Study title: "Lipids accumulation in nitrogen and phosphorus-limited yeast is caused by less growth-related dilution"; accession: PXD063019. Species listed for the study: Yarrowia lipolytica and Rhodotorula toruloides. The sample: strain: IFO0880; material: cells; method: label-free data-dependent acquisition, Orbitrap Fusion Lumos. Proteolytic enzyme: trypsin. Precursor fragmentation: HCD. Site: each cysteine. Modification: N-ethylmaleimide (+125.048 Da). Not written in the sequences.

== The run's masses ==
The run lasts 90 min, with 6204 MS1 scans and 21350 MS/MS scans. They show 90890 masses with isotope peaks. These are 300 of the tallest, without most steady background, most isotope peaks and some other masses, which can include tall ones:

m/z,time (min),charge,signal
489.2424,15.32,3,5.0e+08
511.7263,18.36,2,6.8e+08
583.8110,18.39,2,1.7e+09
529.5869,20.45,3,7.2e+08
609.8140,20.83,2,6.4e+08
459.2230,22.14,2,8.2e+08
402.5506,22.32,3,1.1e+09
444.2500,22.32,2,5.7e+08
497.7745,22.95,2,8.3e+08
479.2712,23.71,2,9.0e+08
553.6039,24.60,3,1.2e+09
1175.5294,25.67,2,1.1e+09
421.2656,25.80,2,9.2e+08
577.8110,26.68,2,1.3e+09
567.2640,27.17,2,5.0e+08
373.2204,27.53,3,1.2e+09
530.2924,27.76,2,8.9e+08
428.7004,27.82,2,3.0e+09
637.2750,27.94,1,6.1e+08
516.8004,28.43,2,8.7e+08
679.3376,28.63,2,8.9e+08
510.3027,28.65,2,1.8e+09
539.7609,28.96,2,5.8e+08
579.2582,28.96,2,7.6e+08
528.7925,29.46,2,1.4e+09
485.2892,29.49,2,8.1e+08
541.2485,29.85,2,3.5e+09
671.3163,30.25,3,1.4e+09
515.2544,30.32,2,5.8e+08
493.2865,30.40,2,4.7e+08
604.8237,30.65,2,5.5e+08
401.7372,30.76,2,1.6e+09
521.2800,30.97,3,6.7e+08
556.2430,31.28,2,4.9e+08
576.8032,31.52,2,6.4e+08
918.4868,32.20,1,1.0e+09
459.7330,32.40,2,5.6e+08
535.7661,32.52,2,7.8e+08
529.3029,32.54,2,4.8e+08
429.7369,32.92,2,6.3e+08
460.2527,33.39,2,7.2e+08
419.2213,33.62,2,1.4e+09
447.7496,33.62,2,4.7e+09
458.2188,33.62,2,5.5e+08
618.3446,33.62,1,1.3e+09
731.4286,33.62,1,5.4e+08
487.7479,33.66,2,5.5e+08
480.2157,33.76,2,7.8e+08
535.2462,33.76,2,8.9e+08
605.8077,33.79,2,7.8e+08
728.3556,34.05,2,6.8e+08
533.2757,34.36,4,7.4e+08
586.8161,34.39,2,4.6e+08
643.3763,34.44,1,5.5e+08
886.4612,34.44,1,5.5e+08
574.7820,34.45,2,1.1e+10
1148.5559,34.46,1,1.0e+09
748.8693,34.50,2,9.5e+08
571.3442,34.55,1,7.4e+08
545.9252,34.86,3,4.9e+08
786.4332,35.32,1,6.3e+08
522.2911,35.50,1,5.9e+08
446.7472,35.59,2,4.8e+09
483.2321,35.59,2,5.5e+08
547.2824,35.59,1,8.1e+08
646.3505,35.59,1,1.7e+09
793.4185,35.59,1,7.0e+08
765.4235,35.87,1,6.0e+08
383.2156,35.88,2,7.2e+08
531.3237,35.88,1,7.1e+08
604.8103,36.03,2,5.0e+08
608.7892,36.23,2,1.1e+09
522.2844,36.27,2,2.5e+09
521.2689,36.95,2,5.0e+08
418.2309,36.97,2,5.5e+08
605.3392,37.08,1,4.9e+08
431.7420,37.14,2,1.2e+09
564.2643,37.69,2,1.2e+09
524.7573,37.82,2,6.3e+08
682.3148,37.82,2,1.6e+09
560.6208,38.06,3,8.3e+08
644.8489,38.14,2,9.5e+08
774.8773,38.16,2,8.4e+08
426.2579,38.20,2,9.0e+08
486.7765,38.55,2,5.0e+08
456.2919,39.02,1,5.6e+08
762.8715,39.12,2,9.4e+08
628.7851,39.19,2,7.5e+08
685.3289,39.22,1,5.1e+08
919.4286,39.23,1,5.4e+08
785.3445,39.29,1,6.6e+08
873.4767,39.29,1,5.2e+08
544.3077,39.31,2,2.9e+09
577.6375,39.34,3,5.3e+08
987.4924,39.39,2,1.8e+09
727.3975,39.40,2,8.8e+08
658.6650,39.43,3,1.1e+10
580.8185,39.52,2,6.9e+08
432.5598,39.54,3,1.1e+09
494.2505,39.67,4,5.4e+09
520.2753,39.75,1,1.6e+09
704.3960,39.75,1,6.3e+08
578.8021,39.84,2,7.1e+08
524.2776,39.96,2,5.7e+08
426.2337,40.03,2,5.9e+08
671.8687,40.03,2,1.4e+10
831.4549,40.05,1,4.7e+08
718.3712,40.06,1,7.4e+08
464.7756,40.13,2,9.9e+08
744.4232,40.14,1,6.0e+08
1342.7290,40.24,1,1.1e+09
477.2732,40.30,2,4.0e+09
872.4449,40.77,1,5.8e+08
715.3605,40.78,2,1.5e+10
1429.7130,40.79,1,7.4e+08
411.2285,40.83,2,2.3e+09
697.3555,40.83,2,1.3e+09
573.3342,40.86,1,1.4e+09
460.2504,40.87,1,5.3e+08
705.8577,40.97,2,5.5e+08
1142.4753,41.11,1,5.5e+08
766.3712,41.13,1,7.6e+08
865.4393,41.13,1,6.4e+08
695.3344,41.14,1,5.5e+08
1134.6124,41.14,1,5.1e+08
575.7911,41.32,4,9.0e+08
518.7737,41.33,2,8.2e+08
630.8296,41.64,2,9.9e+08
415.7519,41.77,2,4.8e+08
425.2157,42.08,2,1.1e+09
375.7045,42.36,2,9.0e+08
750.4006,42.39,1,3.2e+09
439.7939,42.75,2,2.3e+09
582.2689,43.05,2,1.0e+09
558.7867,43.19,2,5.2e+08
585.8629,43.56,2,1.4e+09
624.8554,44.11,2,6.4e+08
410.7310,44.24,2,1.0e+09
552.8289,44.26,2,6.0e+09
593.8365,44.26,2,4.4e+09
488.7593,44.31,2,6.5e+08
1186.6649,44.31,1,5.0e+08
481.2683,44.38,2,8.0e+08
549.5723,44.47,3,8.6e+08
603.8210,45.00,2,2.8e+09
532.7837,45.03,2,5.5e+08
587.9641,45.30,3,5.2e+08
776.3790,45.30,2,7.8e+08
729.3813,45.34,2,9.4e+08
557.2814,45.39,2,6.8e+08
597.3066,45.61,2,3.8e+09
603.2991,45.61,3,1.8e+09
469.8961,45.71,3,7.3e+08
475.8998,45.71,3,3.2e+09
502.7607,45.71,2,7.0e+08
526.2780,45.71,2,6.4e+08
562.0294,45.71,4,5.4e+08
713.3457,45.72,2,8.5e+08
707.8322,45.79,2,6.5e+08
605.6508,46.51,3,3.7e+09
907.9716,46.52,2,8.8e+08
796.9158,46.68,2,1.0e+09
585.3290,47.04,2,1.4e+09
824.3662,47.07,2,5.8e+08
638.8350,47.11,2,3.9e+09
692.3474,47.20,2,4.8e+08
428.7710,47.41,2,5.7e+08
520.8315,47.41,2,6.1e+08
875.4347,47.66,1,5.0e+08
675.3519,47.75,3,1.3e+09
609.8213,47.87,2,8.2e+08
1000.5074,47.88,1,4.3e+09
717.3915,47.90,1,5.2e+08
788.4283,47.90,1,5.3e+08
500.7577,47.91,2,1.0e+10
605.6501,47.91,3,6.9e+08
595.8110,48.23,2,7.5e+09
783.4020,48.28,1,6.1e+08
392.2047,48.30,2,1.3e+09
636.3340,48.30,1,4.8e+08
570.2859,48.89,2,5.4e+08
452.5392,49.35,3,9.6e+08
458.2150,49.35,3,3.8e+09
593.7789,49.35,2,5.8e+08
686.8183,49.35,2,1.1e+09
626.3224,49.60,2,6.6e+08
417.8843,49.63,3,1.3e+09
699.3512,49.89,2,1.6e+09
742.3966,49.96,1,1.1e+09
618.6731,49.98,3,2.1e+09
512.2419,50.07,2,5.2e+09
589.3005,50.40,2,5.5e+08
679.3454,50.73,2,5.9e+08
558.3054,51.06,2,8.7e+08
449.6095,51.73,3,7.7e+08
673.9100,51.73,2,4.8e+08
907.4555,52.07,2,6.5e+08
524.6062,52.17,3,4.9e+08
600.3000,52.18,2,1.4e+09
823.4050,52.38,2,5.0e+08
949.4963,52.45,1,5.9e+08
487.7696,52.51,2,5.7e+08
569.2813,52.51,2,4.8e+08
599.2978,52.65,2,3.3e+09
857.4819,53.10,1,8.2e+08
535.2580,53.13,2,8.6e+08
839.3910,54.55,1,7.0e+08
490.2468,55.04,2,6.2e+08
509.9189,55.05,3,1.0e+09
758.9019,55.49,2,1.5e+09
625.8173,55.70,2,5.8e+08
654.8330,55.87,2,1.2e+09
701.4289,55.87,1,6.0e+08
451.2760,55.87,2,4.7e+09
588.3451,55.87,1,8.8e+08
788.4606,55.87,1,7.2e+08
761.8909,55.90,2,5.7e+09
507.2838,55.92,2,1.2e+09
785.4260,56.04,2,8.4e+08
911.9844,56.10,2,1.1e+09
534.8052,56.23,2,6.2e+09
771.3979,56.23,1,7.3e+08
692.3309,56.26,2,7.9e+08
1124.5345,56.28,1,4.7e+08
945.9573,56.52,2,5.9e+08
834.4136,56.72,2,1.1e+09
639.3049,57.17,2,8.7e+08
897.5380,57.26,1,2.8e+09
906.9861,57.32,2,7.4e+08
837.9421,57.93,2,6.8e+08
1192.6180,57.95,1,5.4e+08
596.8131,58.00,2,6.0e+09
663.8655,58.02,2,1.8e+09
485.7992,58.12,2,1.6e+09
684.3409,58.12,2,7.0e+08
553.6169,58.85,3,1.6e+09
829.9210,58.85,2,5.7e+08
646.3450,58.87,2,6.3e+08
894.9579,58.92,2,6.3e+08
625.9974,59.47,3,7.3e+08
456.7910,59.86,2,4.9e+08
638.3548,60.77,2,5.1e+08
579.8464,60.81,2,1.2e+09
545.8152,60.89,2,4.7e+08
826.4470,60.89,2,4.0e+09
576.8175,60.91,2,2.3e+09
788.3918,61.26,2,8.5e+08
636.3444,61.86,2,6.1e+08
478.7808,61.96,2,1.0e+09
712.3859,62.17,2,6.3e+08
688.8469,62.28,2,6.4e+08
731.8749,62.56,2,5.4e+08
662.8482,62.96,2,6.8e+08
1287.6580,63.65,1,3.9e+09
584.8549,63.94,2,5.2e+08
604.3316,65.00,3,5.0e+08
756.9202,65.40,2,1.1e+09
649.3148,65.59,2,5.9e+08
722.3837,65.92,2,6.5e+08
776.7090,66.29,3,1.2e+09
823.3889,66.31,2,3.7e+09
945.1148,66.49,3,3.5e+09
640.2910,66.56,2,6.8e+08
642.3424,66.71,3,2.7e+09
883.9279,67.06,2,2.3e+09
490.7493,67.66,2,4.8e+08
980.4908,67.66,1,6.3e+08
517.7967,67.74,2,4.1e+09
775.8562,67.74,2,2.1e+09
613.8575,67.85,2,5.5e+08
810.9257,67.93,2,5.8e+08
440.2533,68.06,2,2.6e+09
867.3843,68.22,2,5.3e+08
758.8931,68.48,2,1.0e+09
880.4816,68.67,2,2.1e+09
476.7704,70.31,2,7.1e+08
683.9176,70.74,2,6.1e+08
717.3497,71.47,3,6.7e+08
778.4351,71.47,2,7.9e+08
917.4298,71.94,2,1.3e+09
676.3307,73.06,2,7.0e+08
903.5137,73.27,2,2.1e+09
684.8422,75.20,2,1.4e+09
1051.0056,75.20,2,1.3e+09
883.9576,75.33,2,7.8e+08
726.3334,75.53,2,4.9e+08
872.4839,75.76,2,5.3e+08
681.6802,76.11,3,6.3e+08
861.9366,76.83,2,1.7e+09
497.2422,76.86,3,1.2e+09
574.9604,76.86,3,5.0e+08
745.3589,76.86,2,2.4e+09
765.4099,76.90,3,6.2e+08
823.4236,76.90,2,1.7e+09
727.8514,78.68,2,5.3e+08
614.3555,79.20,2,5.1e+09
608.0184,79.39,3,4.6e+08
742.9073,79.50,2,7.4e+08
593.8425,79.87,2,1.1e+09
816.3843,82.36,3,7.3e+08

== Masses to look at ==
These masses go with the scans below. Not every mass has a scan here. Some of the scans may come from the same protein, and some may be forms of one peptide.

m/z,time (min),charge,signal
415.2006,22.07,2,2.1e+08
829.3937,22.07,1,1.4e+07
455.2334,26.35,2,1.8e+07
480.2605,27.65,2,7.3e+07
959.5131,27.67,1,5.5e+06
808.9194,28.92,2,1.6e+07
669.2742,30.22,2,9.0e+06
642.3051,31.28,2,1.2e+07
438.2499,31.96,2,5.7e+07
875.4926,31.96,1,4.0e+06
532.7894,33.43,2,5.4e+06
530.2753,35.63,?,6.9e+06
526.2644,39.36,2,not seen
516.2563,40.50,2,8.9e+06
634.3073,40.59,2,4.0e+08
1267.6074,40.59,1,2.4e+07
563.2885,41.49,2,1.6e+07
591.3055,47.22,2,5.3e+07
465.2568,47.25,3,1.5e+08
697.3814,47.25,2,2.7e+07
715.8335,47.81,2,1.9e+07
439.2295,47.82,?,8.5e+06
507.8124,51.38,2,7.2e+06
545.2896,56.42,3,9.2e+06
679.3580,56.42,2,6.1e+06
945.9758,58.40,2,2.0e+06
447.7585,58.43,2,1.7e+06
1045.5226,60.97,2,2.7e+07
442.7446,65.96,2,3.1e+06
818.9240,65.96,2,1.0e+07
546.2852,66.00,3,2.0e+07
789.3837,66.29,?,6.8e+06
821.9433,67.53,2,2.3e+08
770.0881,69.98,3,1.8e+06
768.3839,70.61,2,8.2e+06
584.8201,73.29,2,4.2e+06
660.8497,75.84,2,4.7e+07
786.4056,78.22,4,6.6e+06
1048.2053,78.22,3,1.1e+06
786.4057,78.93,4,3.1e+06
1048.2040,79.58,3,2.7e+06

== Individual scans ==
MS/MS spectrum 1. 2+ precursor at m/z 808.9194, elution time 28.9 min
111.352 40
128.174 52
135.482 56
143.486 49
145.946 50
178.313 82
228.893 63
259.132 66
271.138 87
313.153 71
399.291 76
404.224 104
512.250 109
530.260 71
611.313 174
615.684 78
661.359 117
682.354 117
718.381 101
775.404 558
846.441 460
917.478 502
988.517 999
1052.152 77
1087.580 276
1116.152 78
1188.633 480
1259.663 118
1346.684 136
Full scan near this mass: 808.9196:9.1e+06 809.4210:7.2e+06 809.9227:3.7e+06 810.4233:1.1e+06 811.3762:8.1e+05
Match: AAQSATVAAAGGSAVQTR - 0.99
Peak labels: 271.138 [b3]; 404.224 [y3]; 512.250 [b6-H2O]; 530.260 [b6]; 611.313 [b7-H2O]; 661.359 [y6]; 682.354 [b8-H2O]; 718.381 [y7]; 775.404 [y8]; 846.441 [y9]; 917.478 [y10]; 988.517 [y11]; 1087.580 [y12]; 1188.633 [y13]; 1259.663 [y14]; 1346.684 [y15]

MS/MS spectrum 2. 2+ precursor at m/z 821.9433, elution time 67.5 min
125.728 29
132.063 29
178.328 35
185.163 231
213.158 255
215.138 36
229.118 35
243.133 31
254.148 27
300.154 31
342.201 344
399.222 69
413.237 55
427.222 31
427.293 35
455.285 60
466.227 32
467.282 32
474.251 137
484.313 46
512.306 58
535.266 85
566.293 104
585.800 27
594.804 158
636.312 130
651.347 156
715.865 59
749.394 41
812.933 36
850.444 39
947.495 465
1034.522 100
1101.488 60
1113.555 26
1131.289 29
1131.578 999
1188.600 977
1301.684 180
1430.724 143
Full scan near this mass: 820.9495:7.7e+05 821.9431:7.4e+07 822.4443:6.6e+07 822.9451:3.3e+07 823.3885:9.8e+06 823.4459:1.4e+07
Match: LVELGPSPTLTGMATR - 0.99
Peak labels: 185.163 [a2]; 213.158 [b2]; 215.138 [internal-TL]; 229.118 [internal-VE]; 243.133 [internal-EL]; 300.154 [internal-ELG]; 342.201 [b3]; 399.222 [internal-VELG]; 413.237 [internal-PTLT]; 427.293 [a4]; 455.285 [b4]; 474.251 [y9^2]; 484.313 [a5]; 512.306 [b5]; 535.266 [y5]; 566.293 [y11^2]; 585.800 [y12-H2O^2]; 594.804 [y12^2]; 636.312 [y6]; 651.347 [y13^2]; 715.865 [y14^2]; 749.394 [y7]; 812.933 [parent-H2O^2]; 850.444 [y8]; 947.495 [y9]; 1034.522 [y10]; 1131.578 [y11]; 1188.600 [y12]; 1301.684 [y13]; 1430.724 [y14]

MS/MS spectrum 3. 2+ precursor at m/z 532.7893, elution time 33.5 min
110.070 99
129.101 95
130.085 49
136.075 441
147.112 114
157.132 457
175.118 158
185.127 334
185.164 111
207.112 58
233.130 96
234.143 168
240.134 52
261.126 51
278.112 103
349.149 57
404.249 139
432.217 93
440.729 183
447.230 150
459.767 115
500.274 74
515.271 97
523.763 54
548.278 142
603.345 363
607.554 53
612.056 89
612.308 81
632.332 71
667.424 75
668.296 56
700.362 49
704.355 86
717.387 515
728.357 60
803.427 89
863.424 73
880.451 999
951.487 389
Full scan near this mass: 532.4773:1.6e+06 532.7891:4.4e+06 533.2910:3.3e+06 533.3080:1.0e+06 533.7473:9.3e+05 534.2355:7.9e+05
Match: LAYNAQGLSK - 0.99
Peak labels: 129.101 [y1-H2O]; 130.085 [y1-NH3]; 136.075 [Y immonium]; 147.112 [y1]; 157.132 [a2]; 185.127 [b2]; 234.143 [y2]; 278.112 [internal-YN]; 349.149 [internal-AYN]; 404.249 [y4]; 432.217 [y8-NH3^2]; 440.729 [y8^2]; 603.345 [y6]; 700.362 [y7-NH3]; 717.387 [y7]; 863.424 [y8-NH3]; 880.451 [y8]; 951.487 [y9]

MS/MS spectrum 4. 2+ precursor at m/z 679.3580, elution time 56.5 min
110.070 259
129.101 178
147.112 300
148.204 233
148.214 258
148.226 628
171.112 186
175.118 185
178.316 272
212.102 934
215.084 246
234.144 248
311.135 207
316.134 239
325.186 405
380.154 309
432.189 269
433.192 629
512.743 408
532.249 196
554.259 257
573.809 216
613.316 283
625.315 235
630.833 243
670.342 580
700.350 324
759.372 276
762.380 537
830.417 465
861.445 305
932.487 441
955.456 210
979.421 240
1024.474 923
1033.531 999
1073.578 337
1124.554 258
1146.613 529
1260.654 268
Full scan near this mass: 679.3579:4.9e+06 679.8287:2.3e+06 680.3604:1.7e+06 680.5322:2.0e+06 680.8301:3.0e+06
Match: PNLTAVHYEVSK - 0.99
Peak labels: 110.070 [H immonium]; 129.101 [y1-H2O]; 147.112 [y1]; 171.112 [internal-AV]; 212.102 [b2]; 234.144 [y2]; 325.186 [b3]; 573.809 [y10^2]; 625.315 [y5]; 630.833 [y11^2]; 670.342 [parent-H2O^2]; 762.380 [y6]; 861.445 [y7]; 932.487 [y8]; 1033.531 [y9]; 1124.554 [b10]; 1146.613 [y10]; 1260.654 [y11]

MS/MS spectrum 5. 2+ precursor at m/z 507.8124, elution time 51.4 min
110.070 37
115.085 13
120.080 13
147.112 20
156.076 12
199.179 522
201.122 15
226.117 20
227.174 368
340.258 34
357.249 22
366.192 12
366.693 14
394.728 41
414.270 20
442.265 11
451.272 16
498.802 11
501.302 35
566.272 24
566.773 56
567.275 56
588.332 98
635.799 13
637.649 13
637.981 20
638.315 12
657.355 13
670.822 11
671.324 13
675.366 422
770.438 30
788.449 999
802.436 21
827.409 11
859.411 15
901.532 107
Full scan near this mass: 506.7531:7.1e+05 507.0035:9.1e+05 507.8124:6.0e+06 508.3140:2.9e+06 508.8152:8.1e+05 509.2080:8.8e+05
Match: LLLSSSGPIK - 0.99
Peak labels: 147.112 [y1]; 199.179 [a2]; 201.122 [internal-LS]; 227.174 [b2]; 340.258 [b3]; 357.249 [y3]; 394.728 [y8^2]; 414.270 [y4]; 442.265 [y9-H2O^2]; 451.272 [y9^2]; 498.802 [parent-H2O^2]; 501.302 [y5]; 588.332 [y6]; 657.355 [y7-H2O]; 675.366 [y7]; 770.438 [y8-H2O]; 788.449 [y8]; 901.532 [y9]

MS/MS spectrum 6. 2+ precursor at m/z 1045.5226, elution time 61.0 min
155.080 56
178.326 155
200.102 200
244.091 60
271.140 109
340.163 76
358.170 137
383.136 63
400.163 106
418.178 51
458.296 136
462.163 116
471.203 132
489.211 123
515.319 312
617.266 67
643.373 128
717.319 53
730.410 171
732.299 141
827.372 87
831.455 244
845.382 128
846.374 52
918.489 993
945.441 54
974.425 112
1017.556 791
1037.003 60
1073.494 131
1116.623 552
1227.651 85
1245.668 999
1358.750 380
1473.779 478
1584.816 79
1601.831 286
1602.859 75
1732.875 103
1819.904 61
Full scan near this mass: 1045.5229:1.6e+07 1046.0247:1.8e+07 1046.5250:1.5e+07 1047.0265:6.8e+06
Match: GAAASMQDIEVVSTSQGPTIK - 0.99
Peak labels: 155.080 [internal-GP]; 200.102 [b3]; 244.091 [internal-QD]; 271.140 [b4]; 340.163 [b5-H2O]; 358.170 [b5]; 418.178 [internal-ASMQ]; 458.296 [y4]; 462.163 [internal-SMQD]; 471.203 [b6-H2O]; 489.211 [b6]; 515.319 [y5]; 617.266 [b7]; 643.373 [y6]; 730.410 [y7]; 732.299 [b8]; 827.372 [b9-H2O]; 831.455 [y8]; 845.382 [b9]; 918.489 [y9]; 974.425 [b10]; 1017.556 [y10]; 1037.003 [parent-NH3^2]; 1073.494 [b11]; 1116.623 [y11]; 1227.651 [y12-H2O]; 1245.668 [y12]; 1358.750 [y13]; 1473.779 [y14]; 1584.816 [y15-NH3]; 1601.831 [y15]; 1732.875 [y16]; 1819.904 [y17]

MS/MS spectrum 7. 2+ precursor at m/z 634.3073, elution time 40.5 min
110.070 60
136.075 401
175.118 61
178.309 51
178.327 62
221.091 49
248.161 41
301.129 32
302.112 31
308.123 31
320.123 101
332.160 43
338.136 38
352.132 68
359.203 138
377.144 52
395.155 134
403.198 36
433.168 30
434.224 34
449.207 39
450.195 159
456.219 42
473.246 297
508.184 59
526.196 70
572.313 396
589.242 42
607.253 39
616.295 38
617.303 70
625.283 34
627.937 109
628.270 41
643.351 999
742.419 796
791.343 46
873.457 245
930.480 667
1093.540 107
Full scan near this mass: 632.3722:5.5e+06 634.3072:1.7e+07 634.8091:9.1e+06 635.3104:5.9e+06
Match: SSYGMVAVNPSR - 0.99
Peak labels: 136.075 [Y immonium]; 175.118 [y1]; 221.091 [internal-YG]; 308.123 [internal-SYG]; 320.123 [b3-H2O]; 338.136 [b3]; 352.132 [internal-YGM]; 359.203 [y3]; 377.144 [b4-H2O]; 395.155 [b4]; 456.219 [y4-NH3]; 473.246 [y4]; 508.184 [b5-H2O]; 526.196 [b5]; 572.313 [y5]; 607.253 [b6-H2O]; 643.351 [y6]; 742.419 [y7]; 873.457 [y8]; 930.480 [y9]; 1093.540 [y10]

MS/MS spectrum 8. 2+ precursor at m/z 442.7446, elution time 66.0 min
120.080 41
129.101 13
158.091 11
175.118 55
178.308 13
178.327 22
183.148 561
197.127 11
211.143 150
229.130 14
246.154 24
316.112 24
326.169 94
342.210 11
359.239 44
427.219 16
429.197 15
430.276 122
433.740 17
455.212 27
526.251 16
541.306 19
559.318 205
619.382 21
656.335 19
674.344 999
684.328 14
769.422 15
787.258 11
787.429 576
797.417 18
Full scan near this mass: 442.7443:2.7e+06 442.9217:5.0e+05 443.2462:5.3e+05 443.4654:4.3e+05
Match: PLDEALAR - 0.99
Peak labels: 158.091 [y1-NH3]; 175.118 [y1]; 183.148 [a2]; 211.143 [b2]; 229.130 [y2-NH3]; 246.154 [y2]; 316.112 [internal-DEA]; 326.169 [b3]; 342.210 [y3-NH3]; 359.239 [y3]; 427.219 [a4]; 429.197 [internal-LDEA]; 430.276 [y4]; 433.740 [parent-H2O^2]; 455.212 [b4]; 526.251 [b5]; 541.306 [y5-H2O]; 559.318 [y5]; 656.335 [y6-H2O]; 674.344 [y6]; 769.422 [y7-H2O]; 787.429 [y7]

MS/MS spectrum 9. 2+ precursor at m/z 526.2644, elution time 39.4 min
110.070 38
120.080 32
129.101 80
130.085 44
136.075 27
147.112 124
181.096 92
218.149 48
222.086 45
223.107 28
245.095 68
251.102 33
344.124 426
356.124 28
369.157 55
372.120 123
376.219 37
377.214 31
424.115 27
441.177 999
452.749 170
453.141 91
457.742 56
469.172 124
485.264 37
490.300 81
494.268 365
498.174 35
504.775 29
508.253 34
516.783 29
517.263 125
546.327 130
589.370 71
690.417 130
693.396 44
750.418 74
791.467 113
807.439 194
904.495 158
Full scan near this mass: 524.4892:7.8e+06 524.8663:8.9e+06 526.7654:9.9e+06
Match: M[Oxidation]PGGFGLSAAK - 0.99
Peak labels: 120.080 [F immonium]; 129.101 [y1-H2O]; 130.085 [y1-NH3]; 147.112 [y1]; 181.096 [b2-CH4SO]; 218.149 [y2]; 245.095 [b2]; 376.219 [y4]; 452.749 [y10^2]; 494.268 [parent-CH4SO^2]; 517.263 [parent-H2O^2]; 546.327 [y6]; 693.396 [y7]; 750.418 [y8]; 807.439 [y9]; 904.495 [y10]

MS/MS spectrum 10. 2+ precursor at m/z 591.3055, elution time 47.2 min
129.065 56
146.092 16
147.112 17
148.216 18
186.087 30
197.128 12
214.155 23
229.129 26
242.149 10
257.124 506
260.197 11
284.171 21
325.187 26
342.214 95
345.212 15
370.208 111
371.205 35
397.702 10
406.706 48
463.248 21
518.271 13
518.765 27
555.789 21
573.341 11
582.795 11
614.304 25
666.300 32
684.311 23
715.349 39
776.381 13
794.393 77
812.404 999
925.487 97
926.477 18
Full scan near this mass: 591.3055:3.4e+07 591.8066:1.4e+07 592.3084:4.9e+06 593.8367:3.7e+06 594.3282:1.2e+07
Match: AGQIPTGWSHK - 0.99
Peak labels: 129.065 [b2]; 147.112 [y1]; 186.087 [internal-GQ]; 214.155 [internal-QI-CO]; 229.129 [a3]; 242.149 [internal-QI]; 257.124 [b3]; 284.171 [y2]; 342.214 [a4]; 370.208 [b4]; 371.205 [y3]; 397.702 [y7-H2O^2]; 406.706 [y7^2]; 463.248 [y8^2]; 518.271 [y9-H2O^2]; 518.765 [y9-NH3^2]; 555.789 [y10^2]; 582.795 [parent-NH3^2]; 614.304 [y5]; 666.300 [internal-PTGWSH]; 715.349 [y6]; 812.404 [y7]; 925.487 [y8]

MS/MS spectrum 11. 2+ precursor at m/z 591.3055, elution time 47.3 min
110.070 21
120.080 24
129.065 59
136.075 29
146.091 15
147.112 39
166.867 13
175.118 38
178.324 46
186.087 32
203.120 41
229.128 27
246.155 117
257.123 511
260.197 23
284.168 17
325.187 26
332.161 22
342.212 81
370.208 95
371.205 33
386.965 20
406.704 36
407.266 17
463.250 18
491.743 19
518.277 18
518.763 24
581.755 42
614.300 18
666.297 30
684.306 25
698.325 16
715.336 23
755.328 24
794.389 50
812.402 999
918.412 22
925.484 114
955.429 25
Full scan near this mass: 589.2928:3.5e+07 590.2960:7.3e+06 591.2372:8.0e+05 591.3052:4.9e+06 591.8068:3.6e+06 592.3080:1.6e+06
Same precursor as scan 10 and at about the same time. Shared peaks include scan 10's y1, y2, y3, y5, y7, y7^2, y8 and y8^2.
Match: AGQIPTGWSHK - 0.99
Peak labels: 110.070 [H immonium]; 129.065 [b2]; 147.112 [y1]; 186.087 [internal-GQ]; 229.128 [a3]; 257.123 [b3]; 284.168 [y2]; 342.212 [a4]; 370.208 [b4]; 371.205 [y3]; 406.704 [y7^2]; 463.250 [y8^2]; 518.277 [y9-H2O^2]; 518.763 [y9-NH3^2]; 614.300 [y5]; 666.297 [internal-PTGWSH]; 698.325 [y6-NH3]; 794.389 [b8-NH3]; 812.402 [y7]; 925.484 [y8]

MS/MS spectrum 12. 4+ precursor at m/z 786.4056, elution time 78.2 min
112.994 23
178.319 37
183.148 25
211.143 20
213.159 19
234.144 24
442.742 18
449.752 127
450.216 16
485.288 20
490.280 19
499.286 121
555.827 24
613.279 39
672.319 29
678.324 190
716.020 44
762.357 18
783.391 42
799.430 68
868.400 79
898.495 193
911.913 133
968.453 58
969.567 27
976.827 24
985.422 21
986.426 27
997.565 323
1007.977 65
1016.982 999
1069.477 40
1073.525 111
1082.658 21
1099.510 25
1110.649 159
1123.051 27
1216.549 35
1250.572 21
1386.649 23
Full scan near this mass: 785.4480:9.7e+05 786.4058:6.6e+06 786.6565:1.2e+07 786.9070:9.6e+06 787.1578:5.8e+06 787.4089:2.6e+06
Match: LTTRPTEVVLPLSPN[Deamidated]HGLFGNDGLYSESK - 0.95
Peak labels: 183.148 [internal-LP-CO]; 211.143 [internal-LP]; 213.159 [internal-VL]; 234.144 [y2]; 449.752 [b8^2]; 450.216 [y4]; 490.280 [b9-H2O^2]; 499.286 [b9^2]; 555.827 [b10^2]; 613.279 [y5]; 678.324 [y19^3]; 716.020 [y20^3]; 762.357 [y14^2]; 783.391 [y7]; 799.430 [b7]; 868.400 [y16^2]; 898.495 [b8]; 911.913 [y17^2]; 968.453 [y18^2]; 969.567 [a9]; 976.827 [y27^3]; 997.565 [b9]; 1007.977 [y19-H2O^2]; 1016.982 [y19^2]; 1069.477 [y10]; 1073.525 [y20^2]; 1082.658 [a10]; 1110.649 [b10]; 1123.051 [y21^2]; 1216.549 [y11]; 1386.649 [y13]

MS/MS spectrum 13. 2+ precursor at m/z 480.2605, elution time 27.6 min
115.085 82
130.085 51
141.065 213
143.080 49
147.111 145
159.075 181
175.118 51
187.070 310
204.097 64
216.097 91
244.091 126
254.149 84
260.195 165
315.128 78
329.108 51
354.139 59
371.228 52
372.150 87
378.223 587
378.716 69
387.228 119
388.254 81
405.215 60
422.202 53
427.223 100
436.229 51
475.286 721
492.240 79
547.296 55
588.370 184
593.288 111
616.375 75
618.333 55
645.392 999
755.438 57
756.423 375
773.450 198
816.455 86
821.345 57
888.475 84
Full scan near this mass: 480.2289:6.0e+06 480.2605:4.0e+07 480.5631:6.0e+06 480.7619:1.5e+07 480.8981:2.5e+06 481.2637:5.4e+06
Match: ADQGISQLK - 0.99
Peak labels: 130.085 [y1-NH3]; 147.111 [y1]; 159.075 [a2]; 187.070 [b2]; 216.097 [internal-SQ]; 244.091 [internal-DQ]; 260.195 [y2]; 315.128 [b3]; 354.139 [b4-H2O]; 371.228 [y3-NH3]; 372.150 [b4]; 378.223 [y7-H2O^2]; 378.716 [y7-NH3^2]; 387.228 [y7^2]; 388.254 [y3]; 436.229 [y8-NH3^2]; 475.286 [y4]; 588.370 [y5]; 645.392 [y6]; 755.438 [y7-H2O]; 756.423 [y7-NH3]; 773.450 [y7]; 888.475 [y8]

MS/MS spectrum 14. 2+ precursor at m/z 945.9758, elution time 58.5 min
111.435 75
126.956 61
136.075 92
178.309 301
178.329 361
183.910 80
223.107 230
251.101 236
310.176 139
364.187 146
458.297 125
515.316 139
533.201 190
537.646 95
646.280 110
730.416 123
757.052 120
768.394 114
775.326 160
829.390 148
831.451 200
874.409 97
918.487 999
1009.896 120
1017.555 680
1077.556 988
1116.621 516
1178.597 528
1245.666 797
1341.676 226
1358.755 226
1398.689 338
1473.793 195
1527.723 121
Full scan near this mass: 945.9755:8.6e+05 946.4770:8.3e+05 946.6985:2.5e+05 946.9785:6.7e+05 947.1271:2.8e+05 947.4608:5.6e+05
Against scan 6, this peptide measures about 199.09 Da lighter. Shared peaks include that scan's y7, y8, y9, y10, y11, y12, y13 and y14. Shifted by that mass: scan 6's b8 to 533.201 (b5 here), b9 to 646.280 (b6 here), b10 to 775.326 (b7 here).
Match: ASMQDIEVVSTSQGPTIK - 0.99
Peak labels: 458.297 [y4]; 515.316 [y5]; 533.201 [b5]; 646.280 [b6]; 730.416 [y7]; 775.326 [b7]; 831.451 [y8]; 918.487 [y9]; 1017.555 [y10]; 1116.621 [y11]; 1245.666 [y12]; 1358.755 [y13]; 1473.793 [y14]

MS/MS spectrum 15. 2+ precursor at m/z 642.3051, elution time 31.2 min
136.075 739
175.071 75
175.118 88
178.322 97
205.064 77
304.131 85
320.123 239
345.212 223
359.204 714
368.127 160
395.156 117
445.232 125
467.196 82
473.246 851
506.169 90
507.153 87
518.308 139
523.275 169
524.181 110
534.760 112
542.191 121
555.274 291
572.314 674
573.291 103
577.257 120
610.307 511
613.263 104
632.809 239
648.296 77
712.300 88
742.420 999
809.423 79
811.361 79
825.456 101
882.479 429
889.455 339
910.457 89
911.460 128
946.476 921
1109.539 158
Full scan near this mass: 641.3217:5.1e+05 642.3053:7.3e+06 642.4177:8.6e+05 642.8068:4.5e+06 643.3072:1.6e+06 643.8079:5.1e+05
Relative to scan 7, the neutral mass is about 16.00 Da heavier. Shared peaks include that scan's b4, y1, y3, y4, y5 and y7. Shifted by that mass: scan 7's b5 to 542.191, y8 to 889.455, y9 to 946.476, y10 to 1109.539.
Match: SSYGM[Oxidation]VAVNPSR - 0.99
Peak labels: 136.075 [Y immonium]; 175.071 [b2]; 175.118 [y1]; 205.064 [internal-GM[Oxidation]]; 304.131 [internal-GM[Oxidation]V]; 320.123 [b3-H2O]; 359.204 [y3]; 368.127 [internal-YGM[Oxidation]]; 395.156 [b4]; 445.232 [y8^2]; 467.196 [internal-YGM[Oxidation]V]; 473.246 [y4]; 523.275 [y10-CH4SO^2]; 524.181 [b5-H2O]; 542.191 [b5]; 555.274 [y10^2]; 572.314 [y5]; 577.257 [b6-CH4SO]; 610.307 [parent-CH4SO^2]; 648.296 [b7-CH4SO]; 712.300 [b7]; 742.420 [y7]; 811.361 [b8]; 825.456 [y8-CH4SO]; 882.479 [y9-CH4SO]; 889.455 [y8]; 946.476 [y9]; 1109.539 [y10]

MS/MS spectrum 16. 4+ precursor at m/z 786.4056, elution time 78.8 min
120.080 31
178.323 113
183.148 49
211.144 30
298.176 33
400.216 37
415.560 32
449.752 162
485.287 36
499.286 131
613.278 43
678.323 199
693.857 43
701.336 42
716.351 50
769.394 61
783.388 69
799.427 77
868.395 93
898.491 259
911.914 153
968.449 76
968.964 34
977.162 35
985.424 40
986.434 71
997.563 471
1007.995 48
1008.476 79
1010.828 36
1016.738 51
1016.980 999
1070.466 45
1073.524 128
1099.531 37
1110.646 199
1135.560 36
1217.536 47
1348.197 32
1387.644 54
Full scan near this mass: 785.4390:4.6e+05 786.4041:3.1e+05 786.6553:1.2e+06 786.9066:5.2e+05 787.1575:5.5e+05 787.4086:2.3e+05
The same precursor as scan 12. A modification may sit on another residue here, which would move the fragments between the two sites. Recurring here: scan 12's y5, y7, y16^2, y17^2, y18^2, y19^2, y19^3 and y20^2.
Match: LTTRPTEVVLPLSPNHGLFGN[Deamidated]DGLYSESK - 0.85; something unlisted - 0.15
Peak labels: 120.080 [F immonium]; 183.148 [internal-LP-CO]; 211.144 [internal-LP]; 298.176 [b3-H2O]; 400.216 [b7^2]; 449.752 [b8^2]; 499.286 [b9^2]; 613.278 [y5]; 678.323 [y19^3]; 783.388 [y7]; 799.427 [b7]; 868.395 [y16^2]; 898.491 [b8]; 911.914 [y17^2]; 968.449 [y18^2]; 997.563 [b9]; 1008.476 [y19-NH3^2]; 1016.980 [y19^2]; 1070.466 [y10]; 1073.524 [y20^2]; 1110.646 [b10]; 1217.536 [y11]; 1387.644 [y13]

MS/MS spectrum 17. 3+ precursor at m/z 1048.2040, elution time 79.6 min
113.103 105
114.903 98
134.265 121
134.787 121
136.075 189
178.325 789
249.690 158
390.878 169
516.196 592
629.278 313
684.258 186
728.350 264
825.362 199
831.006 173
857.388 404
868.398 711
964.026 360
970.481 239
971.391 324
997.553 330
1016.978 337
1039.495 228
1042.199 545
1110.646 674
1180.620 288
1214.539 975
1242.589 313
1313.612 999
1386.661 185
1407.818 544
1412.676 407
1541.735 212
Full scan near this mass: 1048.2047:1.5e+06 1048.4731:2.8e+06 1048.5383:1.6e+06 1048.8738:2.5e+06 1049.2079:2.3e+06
Same neutral mass as scan 12, at another charge. Shared peaks include that scan's b9, b10, y13, y16^2 and y19^2.
Match: LTTRPTEVVLPLSPN[Deamidated]HGLFGNDGLYSESK - 0.55; something unlisted - 0.45
Peak labels: 136.075 [Y immonium]; 868.398 [y16^2]; 964.026 [b18^2]; 997.553 [b9]; 1016.978 [y19^2]; 1042.199 [parent-H2O^3]; 1110.646 [b10]; 1180.620 [b22^2]; 1386.661 [y13]; 1407.818 [b13]

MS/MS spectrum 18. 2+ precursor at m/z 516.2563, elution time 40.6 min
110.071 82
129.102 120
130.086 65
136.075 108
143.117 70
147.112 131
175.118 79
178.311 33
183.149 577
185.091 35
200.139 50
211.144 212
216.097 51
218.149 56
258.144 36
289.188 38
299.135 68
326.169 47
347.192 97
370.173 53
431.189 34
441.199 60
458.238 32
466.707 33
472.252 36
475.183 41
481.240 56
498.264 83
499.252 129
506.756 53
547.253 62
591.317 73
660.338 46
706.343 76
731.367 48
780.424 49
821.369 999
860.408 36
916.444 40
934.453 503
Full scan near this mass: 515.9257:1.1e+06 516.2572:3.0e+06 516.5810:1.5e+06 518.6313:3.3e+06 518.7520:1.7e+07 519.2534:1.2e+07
Match: PLDDMIAEK - 0.99
Peak labels: 129.102 [y1-H2O]; 130.086 [y1-NH3]; 147.112 [y1]; 183.149 [a2]; 211.144 [b2]; 258.144 [y2-H2O]; 326.169 [b3]; 347.192 [y3]; 441.199 [b4]; 475.183 [internal-LDDM]; 591.317 [y5]; 706.343 [y6]; 821.369 [y7]; 916.444 [y8-H2O]; 934.453 [y8]

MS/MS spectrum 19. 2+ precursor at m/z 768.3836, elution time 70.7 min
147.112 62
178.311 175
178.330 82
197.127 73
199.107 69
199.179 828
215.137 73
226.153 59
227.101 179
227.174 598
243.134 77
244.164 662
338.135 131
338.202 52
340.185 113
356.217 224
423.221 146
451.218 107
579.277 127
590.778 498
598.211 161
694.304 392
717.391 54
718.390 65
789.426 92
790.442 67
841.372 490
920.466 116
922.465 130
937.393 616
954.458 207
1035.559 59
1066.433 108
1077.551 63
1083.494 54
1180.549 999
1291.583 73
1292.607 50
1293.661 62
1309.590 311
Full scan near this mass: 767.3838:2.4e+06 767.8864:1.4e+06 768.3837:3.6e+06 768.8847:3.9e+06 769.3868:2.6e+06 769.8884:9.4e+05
Match: LIEPEIFN[Deamidated]GYDPK - 0.99
Peak labels: 147.112 [y1]; 199.107 [internal-EP-CO]; 199.179 [a2]; 215.137 [internal-IE-CO]; 226.153 [y2-H2O]; 227.101 [internal-EP]; 227.174 [b2]; 243.134 [internal-IE]; 244.164 [y2]; 338.202 [b3-H2O]; 340.185 [internal-IEP]; 356.217 [b3]; 579.277 [y5]; 590.778 [y10^2]; 694.304 [y6]; 841.372 [y7]; 954.458 [y8]; 1083.494 [y9]; 1180.549 [y10]; 1291.583 [y11-H2O]; 1292.607 [b11]; 1309.590 [y11]

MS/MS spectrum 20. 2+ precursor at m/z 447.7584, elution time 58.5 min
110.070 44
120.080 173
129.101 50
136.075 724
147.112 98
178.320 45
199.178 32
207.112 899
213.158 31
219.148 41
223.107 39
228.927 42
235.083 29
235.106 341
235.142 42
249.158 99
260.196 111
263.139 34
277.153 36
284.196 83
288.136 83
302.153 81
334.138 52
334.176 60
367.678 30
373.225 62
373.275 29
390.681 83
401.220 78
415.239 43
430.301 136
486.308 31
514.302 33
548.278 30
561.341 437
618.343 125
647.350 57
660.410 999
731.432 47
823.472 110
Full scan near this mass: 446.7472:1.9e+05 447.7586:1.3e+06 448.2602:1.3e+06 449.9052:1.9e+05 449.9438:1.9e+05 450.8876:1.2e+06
Match: AYVMGLIK - 0.99
Peak labels: 129.101 [y1-H2O]; 136.075 [Y immonium]; 147.112 [y1]; 207.112 [a2]; 235.106 [b2]; 235.142 [internal-YV-CO]; 260.196 [y2]; 263.139 [internal-YV]; 284.196 [internal-GLI]; 288.136 [internal-VMG]; 302.153 [internal-MGL]; 334.176 [b3]; 373.275 [y3]; 401.220 [internal-VMGL]; 415.239 [internal-MGLI]; 430.301 [y4]; 561.341 [y5]; 660.410 [y6]; 823.472 [y7]

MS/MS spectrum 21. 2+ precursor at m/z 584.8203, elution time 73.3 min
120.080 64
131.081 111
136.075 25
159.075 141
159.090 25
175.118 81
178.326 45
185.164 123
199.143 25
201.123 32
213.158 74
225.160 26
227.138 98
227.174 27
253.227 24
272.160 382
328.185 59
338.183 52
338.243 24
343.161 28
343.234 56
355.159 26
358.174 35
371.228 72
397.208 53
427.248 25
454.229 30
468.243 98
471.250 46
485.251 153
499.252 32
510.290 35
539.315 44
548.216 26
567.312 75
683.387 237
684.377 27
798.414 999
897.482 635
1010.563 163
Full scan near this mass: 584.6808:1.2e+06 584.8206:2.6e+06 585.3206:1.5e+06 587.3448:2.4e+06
Match: SALVDVVFYR - 0.99
Peak labels: 120.080 [F immonium]; 131.081 [a2]; 136.075 [Y immonium]; 159.075 [b2]; 175.118 [y1]; 185.164 [internal-LV-CO]; 199.143 [internal-VV]; 213.158 [internal-LV]; 272.160 [b3]; 328.185 [internal-LVD]; 338.183 [y2]; 343.234 [a4]; 371.228 [b4]; 468.243 [b5-H2O]; 485.251 [y3]; 567.312 [b6-H2O]; 683.387 [y5]; 798.414 [y6]; 897.482 [y7]; 1010.563 [y8]

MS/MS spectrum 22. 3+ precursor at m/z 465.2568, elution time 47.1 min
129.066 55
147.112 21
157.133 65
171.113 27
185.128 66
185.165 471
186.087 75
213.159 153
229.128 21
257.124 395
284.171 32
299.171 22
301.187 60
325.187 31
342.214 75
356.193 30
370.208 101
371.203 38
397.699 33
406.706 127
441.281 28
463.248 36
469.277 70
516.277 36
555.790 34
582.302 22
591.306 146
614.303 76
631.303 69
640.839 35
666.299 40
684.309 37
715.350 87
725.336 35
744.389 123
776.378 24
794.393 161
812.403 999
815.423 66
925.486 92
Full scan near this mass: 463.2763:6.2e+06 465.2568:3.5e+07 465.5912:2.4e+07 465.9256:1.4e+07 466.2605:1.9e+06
Relative to scan 10, the neutral mass is about 212.15 Da heavier. The two peak together, so the shorter may have broken off the longer in the ion source. Shared peaks include scan 10's y3, y5, y6, y7, y7^2, y8, y8^2 and y10^2. Moved by the same mass: scan 10's b3 to 469.277 (b5 here).
Match: LVAGQIPTGWSHK - 0.99
Peak labels: 129.066 [internal-AG]; 147.112 [y1]; 171.113 [internal-VA]; 185.165 [a2]; 186.087 [internal-GQ]; 213.159 [b2]; 257.124 [internal-AGQ]; 284.171 [y2]; 299.171 [internal-GQI]; 356.193 [internal-VAGQ]; 370.208 [internal-AGQI]; 371.203 [y3]; 397.699 [y7-H2O^2]; 406.706 [y7^2]; 441.281 [a5]; 463.248 [y8^2]; 469.277 [b5]; 555.790 [y10^2]; 582.302 [y11-H2O^2]; 591.306 [y11^2]; 614.303 [y5]; 640.839 [y12^2]; 666.299 [internal-PTGWSH]; 715.350 [y6]; 794.393 [y7-H2O]; 812.403 [y7]; 925.486 [y8]

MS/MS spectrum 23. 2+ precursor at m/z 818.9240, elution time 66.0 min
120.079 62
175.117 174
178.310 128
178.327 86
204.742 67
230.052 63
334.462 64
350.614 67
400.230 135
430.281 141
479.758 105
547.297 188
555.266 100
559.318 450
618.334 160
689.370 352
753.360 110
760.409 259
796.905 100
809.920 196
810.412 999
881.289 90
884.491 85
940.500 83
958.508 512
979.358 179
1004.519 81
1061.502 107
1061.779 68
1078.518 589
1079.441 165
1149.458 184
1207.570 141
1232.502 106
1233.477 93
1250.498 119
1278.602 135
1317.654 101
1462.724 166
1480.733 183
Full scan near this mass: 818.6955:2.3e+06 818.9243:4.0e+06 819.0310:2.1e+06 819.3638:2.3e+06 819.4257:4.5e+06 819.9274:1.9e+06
Against scan 8, this peptide measures about 752.36 Da heavier. The two peak together, so the shorter may have broken off the longer in the ion source. Recurring here: scan 8's y1, y4 and y5. Shifted by that mass: scan 8's b3 to 1078.518 (b10 here), b4 to 1207.570 (b11 here), b5 to 1278.602 (b12 here).
Match: RYGTGFAPLDEALAR - 0.99
Peak labels: 120.079 [F immonium]; 175.117 [y1]; 430.281 [y4]; 559.318 [y5]; 753.360 [b7]; 809.920 [parent-H2O^2]; 810.412 [parent-NH3^2]; 884.491 [y8]; 1061.502 [b10-NH3]; 1078.518 [b10]; 1207.570 [b11]; 1278.602 [b12]; 1317.654 [y13]; 1462.724 [b14]; 1480.733 [y14]

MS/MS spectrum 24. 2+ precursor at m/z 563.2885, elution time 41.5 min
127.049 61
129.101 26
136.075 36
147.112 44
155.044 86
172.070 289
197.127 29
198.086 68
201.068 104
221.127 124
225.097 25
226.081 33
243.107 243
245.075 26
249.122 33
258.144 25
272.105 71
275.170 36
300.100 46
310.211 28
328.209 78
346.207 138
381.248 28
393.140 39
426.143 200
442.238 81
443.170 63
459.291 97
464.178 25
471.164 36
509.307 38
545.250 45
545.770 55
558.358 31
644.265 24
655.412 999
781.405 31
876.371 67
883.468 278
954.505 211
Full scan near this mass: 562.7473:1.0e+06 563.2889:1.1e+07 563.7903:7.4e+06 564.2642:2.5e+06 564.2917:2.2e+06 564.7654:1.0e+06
Match: GNACPVIAQK - 0.99
Peak labels: 129.101 [y1-H2O]; 147.112 [y1]; 155.044 [b2-NH3]; 172.070 [b2]; 197.127 [internal-PV]; 225.097 [b3-H2O]; 226.081 [b3-NH3]; 243.107 [b3]; 258.144 [y2-NH3]; 272.105 [internal-AC-CO]; 275.170 [y2]; 300.100 [internal-AC]; 310.211 [internal-PVI]; 328.209 [y6^2]; 346.207 [y3]; 381.248 [internal-PVIA]; 442.238 [y7^2]; 443.170 [a4]; 459.291 [y4]; 471.164 [b4]; 509.307 [internal-PVIAQ]; 558.358 [y5]; 655.412 [y6]; 883.468 [y7]; 954.505 [y8]

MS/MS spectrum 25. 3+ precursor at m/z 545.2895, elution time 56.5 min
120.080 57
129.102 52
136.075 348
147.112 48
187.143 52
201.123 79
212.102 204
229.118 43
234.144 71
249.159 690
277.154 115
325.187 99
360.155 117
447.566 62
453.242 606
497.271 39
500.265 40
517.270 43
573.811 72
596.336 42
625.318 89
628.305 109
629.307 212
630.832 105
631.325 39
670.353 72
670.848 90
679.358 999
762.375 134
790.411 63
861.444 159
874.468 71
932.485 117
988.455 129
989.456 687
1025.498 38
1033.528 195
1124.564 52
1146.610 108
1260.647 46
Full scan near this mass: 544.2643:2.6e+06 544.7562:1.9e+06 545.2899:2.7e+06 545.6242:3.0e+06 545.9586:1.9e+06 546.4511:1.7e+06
Compared with scan 4, the neutral mass is about 276.15 Da heavier. The two peak together, so the shorter may have broken off the longer in the ion source. Recurring here: that scan's y6, y7, y8, y9, y10, y10^2, y11 and y11^2.
Match: YIPNLTAVHYEVSK - 0.99
Peak labels: 129.102 [y1-H2O]; 136.075 [Y immonium]; 147.112 [y1]; 201.123 [internal-EV-CO]; 212.102 [internal-PN]; 229.118 [internal-EV]; 234.144 [y2]; 249.159 [a2]; 277.154 [b2]; 325.187 [internal-IPN]; 453.242 [y12^3]; 497.271 [internal-PNLTA]; 517.270 [y9^2]; 573.811 [y10^2]; 596.336 [internal-PNLTAV]; 625.318 [y5]; 630.832 [y11^2]; 670.353 [y12-H2O^2]; 670.848 [y12-NH3^2]; 679.358 [y12^2]; 762.375 [y6]; 861.444 [y7]; 932.485 [y8]; 1033.528 [y9]; 1146.610 [y10]; 1260.647 [y11]

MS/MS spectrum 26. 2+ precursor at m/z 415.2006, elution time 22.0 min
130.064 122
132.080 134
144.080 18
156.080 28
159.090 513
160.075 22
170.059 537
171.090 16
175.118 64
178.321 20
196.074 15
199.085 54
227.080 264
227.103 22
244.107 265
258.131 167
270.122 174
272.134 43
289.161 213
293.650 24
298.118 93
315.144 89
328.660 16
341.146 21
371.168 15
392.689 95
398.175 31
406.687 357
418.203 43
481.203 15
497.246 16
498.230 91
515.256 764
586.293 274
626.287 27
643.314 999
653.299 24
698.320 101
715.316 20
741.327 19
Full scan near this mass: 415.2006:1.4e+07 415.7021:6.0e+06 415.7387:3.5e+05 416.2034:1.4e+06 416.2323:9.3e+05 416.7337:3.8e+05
Match: WGAPENR - 0.99
Peak labels: 159.090 [W immonium]; 175.118 [y1]; 227.103 [internal-PE]; 244.107 [b2]; 258.131 [y4^2]; 272.134 [y2-NH3]; 289.161 [y2]; 293.650 [y5^2]; 315.144 [b3]; 341.146 [internal-PEN]; 406.687 [parent-NH3^2]; 418.203 [y3]; 497.246 [y4-H2O]; 498.230 [y4-NH3]; 515.256 [y4]; 586.293 [y5]; 626.287 [y6-NH3]; 643.314 [y6]

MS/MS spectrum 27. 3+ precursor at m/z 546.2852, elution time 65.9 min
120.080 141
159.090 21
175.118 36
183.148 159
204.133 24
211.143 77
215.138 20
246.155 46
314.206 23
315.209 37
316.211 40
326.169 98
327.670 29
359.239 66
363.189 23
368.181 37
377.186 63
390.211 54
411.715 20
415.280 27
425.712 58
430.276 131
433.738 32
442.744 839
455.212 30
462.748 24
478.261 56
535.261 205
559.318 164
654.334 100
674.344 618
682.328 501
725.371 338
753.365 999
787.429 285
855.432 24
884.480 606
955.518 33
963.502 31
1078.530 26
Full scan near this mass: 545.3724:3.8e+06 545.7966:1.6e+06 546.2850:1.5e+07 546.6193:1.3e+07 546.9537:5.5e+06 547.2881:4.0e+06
The same neutral mass as scan 23, in a different charge state and at about the same time. Shared peaks include that scan's b7, b10, y1, y4, y5 and y8.
Match: RYGTGFAPLDEALAR - 0.99
Peak labels: 120.080 [F immonium]; 175.118 [y1]; 183.148 [internal-PL-CO]; 211.143 [internal-PL]; 246.155 [y2]; 326.169 [internal-PLD]; 359.239 [y3]; 368.181 [b7-H2O^2]; 425.712 [b8^2]; 430.276 [y4]; 433.738 [y8-H2O^2]; 442.744 [y8^2]; 455.212 [internal-PLDE]; 478.261 [y9^2]; 535.261 [b5]; 559.318 [y5]; 654.334 [a6]; 674.344 [y6]; 682.328 [b6]; 725.371 [a7]; 753.365 [b7]; 787.429 [y7]; 884.480 [y8]; 955.518 [y9]; 963.502 [b9]; 1078.530 [b10]

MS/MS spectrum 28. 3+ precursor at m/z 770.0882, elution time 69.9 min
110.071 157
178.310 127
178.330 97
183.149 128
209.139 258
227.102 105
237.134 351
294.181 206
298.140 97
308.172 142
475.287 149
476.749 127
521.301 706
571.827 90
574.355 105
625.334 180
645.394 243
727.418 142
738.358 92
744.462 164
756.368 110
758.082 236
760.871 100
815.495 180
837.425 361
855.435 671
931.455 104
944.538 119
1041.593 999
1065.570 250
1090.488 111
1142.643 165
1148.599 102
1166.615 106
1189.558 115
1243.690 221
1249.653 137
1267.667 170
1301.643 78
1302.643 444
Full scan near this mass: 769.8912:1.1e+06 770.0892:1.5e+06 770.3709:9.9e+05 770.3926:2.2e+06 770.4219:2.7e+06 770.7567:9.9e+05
Match: VAHPTYSVPITTPEAVAVLQSK - 0.98
Peak labels: 110.071 [H immonium]; 227.102 [internal-PE]; 298.140 [internal-PEA]; 308.172 [b3]; 475.287 [y4]; 476.749 [b9^2]; 521.301 [y10^2]; 571.827 [y11^2]; 574.355 [y5]; 625.334 [b12-H2O^2]; 645.394 [y6]; 727.418 [y14^2]; 738.358 [b7-H2O]; 744.462 [y7]; 756.368 [b7]; 815.495 [y8]; 837.425 [b8-H2O]; 855.435 [b8]; 944.538 [y9]; 1041.593 [y10]; 1065.570 [b10]; 1142.643 [y11]; 1148.599 [b11-H2O]; 1166.615 [b11]; 1243.690 [y12]; 1249.653 [b12-H2O]; 1267.667 [b12]

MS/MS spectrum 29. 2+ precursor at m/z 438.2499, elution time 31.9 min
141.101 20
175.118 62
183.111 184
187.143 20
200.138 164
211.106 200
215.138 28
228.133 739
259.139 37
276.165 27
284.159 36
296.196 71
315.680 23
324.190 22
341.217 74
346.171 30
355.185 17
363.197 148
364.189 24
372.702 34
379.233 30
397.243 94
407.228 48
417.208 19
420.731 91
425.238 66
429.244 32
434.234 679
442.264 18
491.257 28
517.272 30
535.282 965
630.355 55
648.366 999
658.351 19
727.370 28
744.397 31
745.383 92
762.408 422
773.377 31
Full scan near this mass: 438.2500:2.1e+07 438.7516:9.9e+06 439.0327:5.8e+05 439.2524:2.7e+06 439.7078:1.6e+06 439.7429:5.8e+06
Match: LNLTASTR - 0.99
Peak labels: 175.118 [y1]; 187.143 [internal-LT-CO]; 200.138 [a2]; 211.106 [b2-NH3]; 215.138 [internal-LT]; 228.133 [b2]; 259.139 [y2-NH3]; 276.165 [y2]; 315.680 [y6-H2O^2]; 324.190 [b3-NH3]; 341.217 [b3]; 346.171 [y3-NH3]; 363.197 [y3]; 372.702 [y7-H2O^2]; 417.208 [y4-NH3]; 425.238 [b4-NH3]; 429.244 [parent-H2O^2]; 434.234 [y4]; 442.264 [b4]; 517.272 [y5-H2O]; 535.282 [y5]; 630.355 [y6-H2O]; 648.366 [y6]; 744.397 [y7-H2O]; 745.383 [y7-NH3]; 762.408 [y7]

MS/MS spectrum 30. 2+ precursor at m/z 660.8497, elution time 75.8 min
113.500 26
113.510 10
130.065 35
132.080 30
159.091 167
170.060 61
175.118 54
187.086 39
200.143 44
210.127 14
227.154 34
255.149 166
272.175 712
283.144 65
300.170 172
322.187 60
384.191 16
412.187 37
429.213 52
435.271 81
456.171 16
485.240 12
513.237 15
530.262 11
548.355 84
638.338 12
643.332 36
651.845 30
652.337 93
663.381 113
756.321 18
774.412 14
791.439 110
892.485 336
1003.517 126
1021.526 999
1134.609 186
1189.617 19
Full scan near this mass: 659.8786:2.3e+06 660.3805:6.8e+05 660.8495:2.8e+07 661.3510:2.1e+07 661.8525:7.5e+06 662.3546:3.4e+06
Match: WIETQDILFR - 0.99
Peak labels: 159.091 [W immonium]; 175.118 [y1]; 272.175 [a2]; 300.170 [b2]; 322.187 [y2]; 429.213 [b3]; 435.271 [y3]; 530.262 [b4]; 548.355 [y4]; 651.845 [parent-H2O^2]; 652.337 [parent-NH3^2]; 663.381 [y5]; 756.321 [b6-NH3]; 774.412 [y6-NH3]; 791.439 [y6]; 892.485 [y7]; 1003.517 [y8-H2O]; 1021.526 [y8]; 1134.609 [y9]

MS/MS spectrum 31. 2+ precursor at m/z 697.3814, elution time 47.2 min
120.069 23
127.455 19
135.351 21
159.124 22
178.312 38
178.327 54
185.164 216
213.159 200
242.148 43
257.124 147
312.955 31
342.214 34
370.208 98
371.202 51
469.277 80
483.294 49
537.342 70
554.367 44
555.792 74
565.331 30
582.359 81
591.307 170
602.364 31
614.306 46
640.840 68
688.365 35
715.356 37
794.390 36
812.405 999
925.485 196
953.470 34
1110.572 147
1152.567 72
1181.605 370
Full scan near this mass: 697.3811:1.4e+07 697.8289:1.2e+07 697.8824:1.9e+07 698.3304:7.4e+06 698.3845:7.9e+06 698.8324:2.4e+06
Same neutral mass as scan 22, in a different charge state and at about the same time. Shared peaks include that scan's y3, y5, y6, y7, y8, y10^2, y11^2 and y12^2.
Match: LVAGQIPTGWSHK - 0.99
Peak labels: 185.164 [a2]; 213.159 [b2]; 242.148 [internal-QI]; 257.124 [internal-AGQ]; 370.208 [internal-AGQI]; 371.202 [y3]; 469.277 [b5]; 554.367 [a6]; 555.792 [y10^2]; 565.331 [b6-NH3]; 582.359 [b6]; 591.307 [y11^2]; 614.306 [y5]; 640.840 [y12^2]; 688.365 [parent-H2O^2]; 715.356 [y6]; 794.390 [y7-H2O]; 812.405 [y7]; 925.485 [y8]; 1110.572 [b11]; 1181.605 [y11]

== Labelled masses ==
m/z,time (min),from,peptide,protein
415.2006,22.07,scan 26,WGAPENR,Fatty acid synthase subunit alpha (A0A0K3C4G6)
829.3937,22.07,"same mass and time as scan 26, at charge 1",WGAPENR,Fatty acid synthase subunit alpha (A0A0K3C4G6)
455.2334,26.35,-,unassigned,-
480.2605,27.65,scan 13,ADQGISQLK,Fatty acid synthase subunit alpha (A0A0K3C4G6)
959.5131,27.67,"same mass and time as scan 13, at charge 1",ADQGISQLK,Fatty acid synthase subunit alpha (A0A0K3C4G6)
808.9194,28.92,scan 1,AAQSATVAAAGGSAVQTR,BY PROTMAP: gi|647396479|emb|CDR38723.1| RHTO0S03e12574g1_1 [Rhodosporidium toruloides] (A0A0K3CRI7)
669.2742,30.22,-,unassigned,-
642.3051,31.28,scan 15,SSYGM[Oxidation]VAVNPSR,Fatty acid synthase subunit alpha (A0A0K3C4G6)
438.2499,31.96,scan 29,LNLTASTR,Fatty acid synthase subunit alpha (A0A0K3C4G6)
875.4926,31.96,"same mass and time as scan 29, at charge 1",LNLTASTR,Fatty acid synthase subunit alpha (A0A0K3C4G6)
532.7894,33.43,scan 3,LAYNAQGLSK,BY PROTMAP: gi|647396479|emb|CDR38723.1| RHTO0S03e12574g1_1 [Rhodosporidium toruloides] (A0A0K3CRI7)
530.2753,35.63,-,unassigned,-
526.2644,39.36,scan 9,M[Oxidation]PGGFGLSAAK,Fatty acid synthase subunit alpha (A0A0K3C4G6)
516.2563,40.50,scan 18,PLDDMIAEK,BY PROTMAP: gi|647396479|emb|CDR38723.1| RHTO0S03e12574g1_1 [Rhodosporidium toruloides] (A0A0K3CRI7)
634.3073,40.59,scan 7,SSYGMVAVNPSR,Fatty acid synthase subunit alpha (A0A0K3C4G6)
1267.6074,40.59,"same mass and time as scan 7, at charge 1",SSYGMVAVNPSR,Fatty acid synthase subunit alpha (A0A0K3C4G6)
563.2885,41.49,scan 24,GNACPVIAQK,Fatty acid synthase subunit alpha (A0A0K3C4G6)
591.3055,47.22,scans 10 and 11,AGQIPTGWSHK,Fatty acid synthase subunit alpha (A0A0K3C4G6)
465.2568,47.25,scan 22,LVAGQIPTGWSHK,Fatty acid synthase subunit alpha (A0A0K3C4G6)
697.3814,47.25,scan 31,LVAGQIPTGWSHK,Fatty acid synthase subunit alpha (A0A0K3C4G6)
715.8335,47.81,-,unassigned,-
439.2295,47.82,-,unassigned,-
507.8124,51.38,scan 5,LLLSSSGPIK,Fatty acid synthase subunit alpha (A0A0K3C4G6)
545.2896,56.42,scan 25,YIPNLTAVHYEVSK,Fatty acid synthase subunit alpha (A0A0K3C4G6)
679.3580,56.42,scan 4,PNLTAVHYEVSK,Fatty acid synthase subunit alpha (A0A0K3C4G6)
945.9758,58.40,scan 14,ASMQDIEVVSTSQGPTIK,Fatty acid synthase subunit alpha (A0A0K3C4G6)
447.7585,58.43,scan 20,AYVMGLIK,Fatty acid synthase subunit alpha (A0A0K3C4G6)
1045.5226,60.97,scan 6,GAAASMQDIEVVSTSQGPTIK,Fatty acid synthase subunit alpha (A0A0K3C4G6)
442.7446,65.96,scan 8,PLDEALAR,Imidazoleglycerol-phosphate dehydratase (A0A511KFV0)
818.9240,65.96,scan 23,RYGTGFAPLDEALAR,Imidazoleglycerol-phosphate dehydratase (A0A511KFV0)
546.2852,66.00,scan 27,RYGTGFAPLDEALAR,Imidazoleglycerol-phosphate dehydratase (A0A511KFV0)
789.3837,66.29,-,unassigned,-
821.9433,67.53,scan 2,LVELGPSPTLTGMATR,Fatty acid synthase subunit alpha (A0A0K3C4G6)
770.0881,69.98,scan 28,VAHPTYSVPITTPEAVAVLQSK,Fatty acid synthase subunit alpha (A0A0K3C4G6)
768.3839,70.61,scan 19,LIEPEIFN[Deamidated]GYDPK,Fatty acid synthase subunit alpha (A0A0K3C4G6)
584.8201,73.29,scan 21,SALVDVVFYR,Fatty acid synthase subunit alpha (A0A0K3C4G6)
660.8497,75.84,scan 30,WIETQDILFR,Fatty acid synthase subunit alpha (A0A0K3C4G6)
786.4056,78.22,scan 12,LTTRPTEVVLPLSPN[Deamidated]HGLFGNDGLYSESK,Fatty acid synthase subunit alpha (A0A0K3C4G6)
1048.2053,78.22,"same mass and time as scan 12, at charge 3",LTTRPTEVVLPLSPN[Deamidated]HGLFGNDGLYSESK,Fatty acid synthase subunit alpha (A0A0K3C4G6)
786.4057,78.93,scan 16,LTTRPTEVVLPLSPNHGLFGN[Deamidated]DGLYSESK,Fatty acid synthase subunit alpha (A0A0K3C4G6)
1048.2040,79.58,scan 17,LTTRPTEVVLPLSPN[Deamidated]HGLFGNDGLYSESK (uncertain),"Fatty acid synthase subunit alpha (A0A0K3C4G6), if the peptide is right"

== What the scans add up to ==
- Scans 1, 3 and 18: 3 peptides of BY PROTMAP: gi|647396479|emb|CDR38723.1| RHTO0S03e12574g1_1 [Rhodosporidium toruloides] (FGENESH: predicted gene_17.26, A0A0K3CRI7). These scans cover residues 8-16, 93-102 and 167-184 of its 240 residues.
- Scans 2, 4, 5, 6, 7, 9, 10, 11, 12, 13, 14, 15, 16, 19, 20, 21, 22, 24, 25, 26, 28, 29, 30 and 31: 20 peptides of Fatty acid synthase subunit alpha (FGENESH: predicted gene_1.360, A0A0K3C4G6). These scans cover residues 79-87, 247-268, 658-667, 683-694, 846-859, 886-892, 914-923, 930-945, 1310-1320, 1868-1896, 2000-2007, 2105-2112, 2157-2169, 2235-2247, 2341-2350, 2619-2628 and 2872-2892 of its 2928 residues. Scan 17 may belong here too.
- Scans 8, 23 and 27: 2 peptides of Imidazoleglycerol-phosphate dehydratase (Rt10032_c06g2812, A0A511KFV0). These scans cover residues 138-152 of its 243 residues.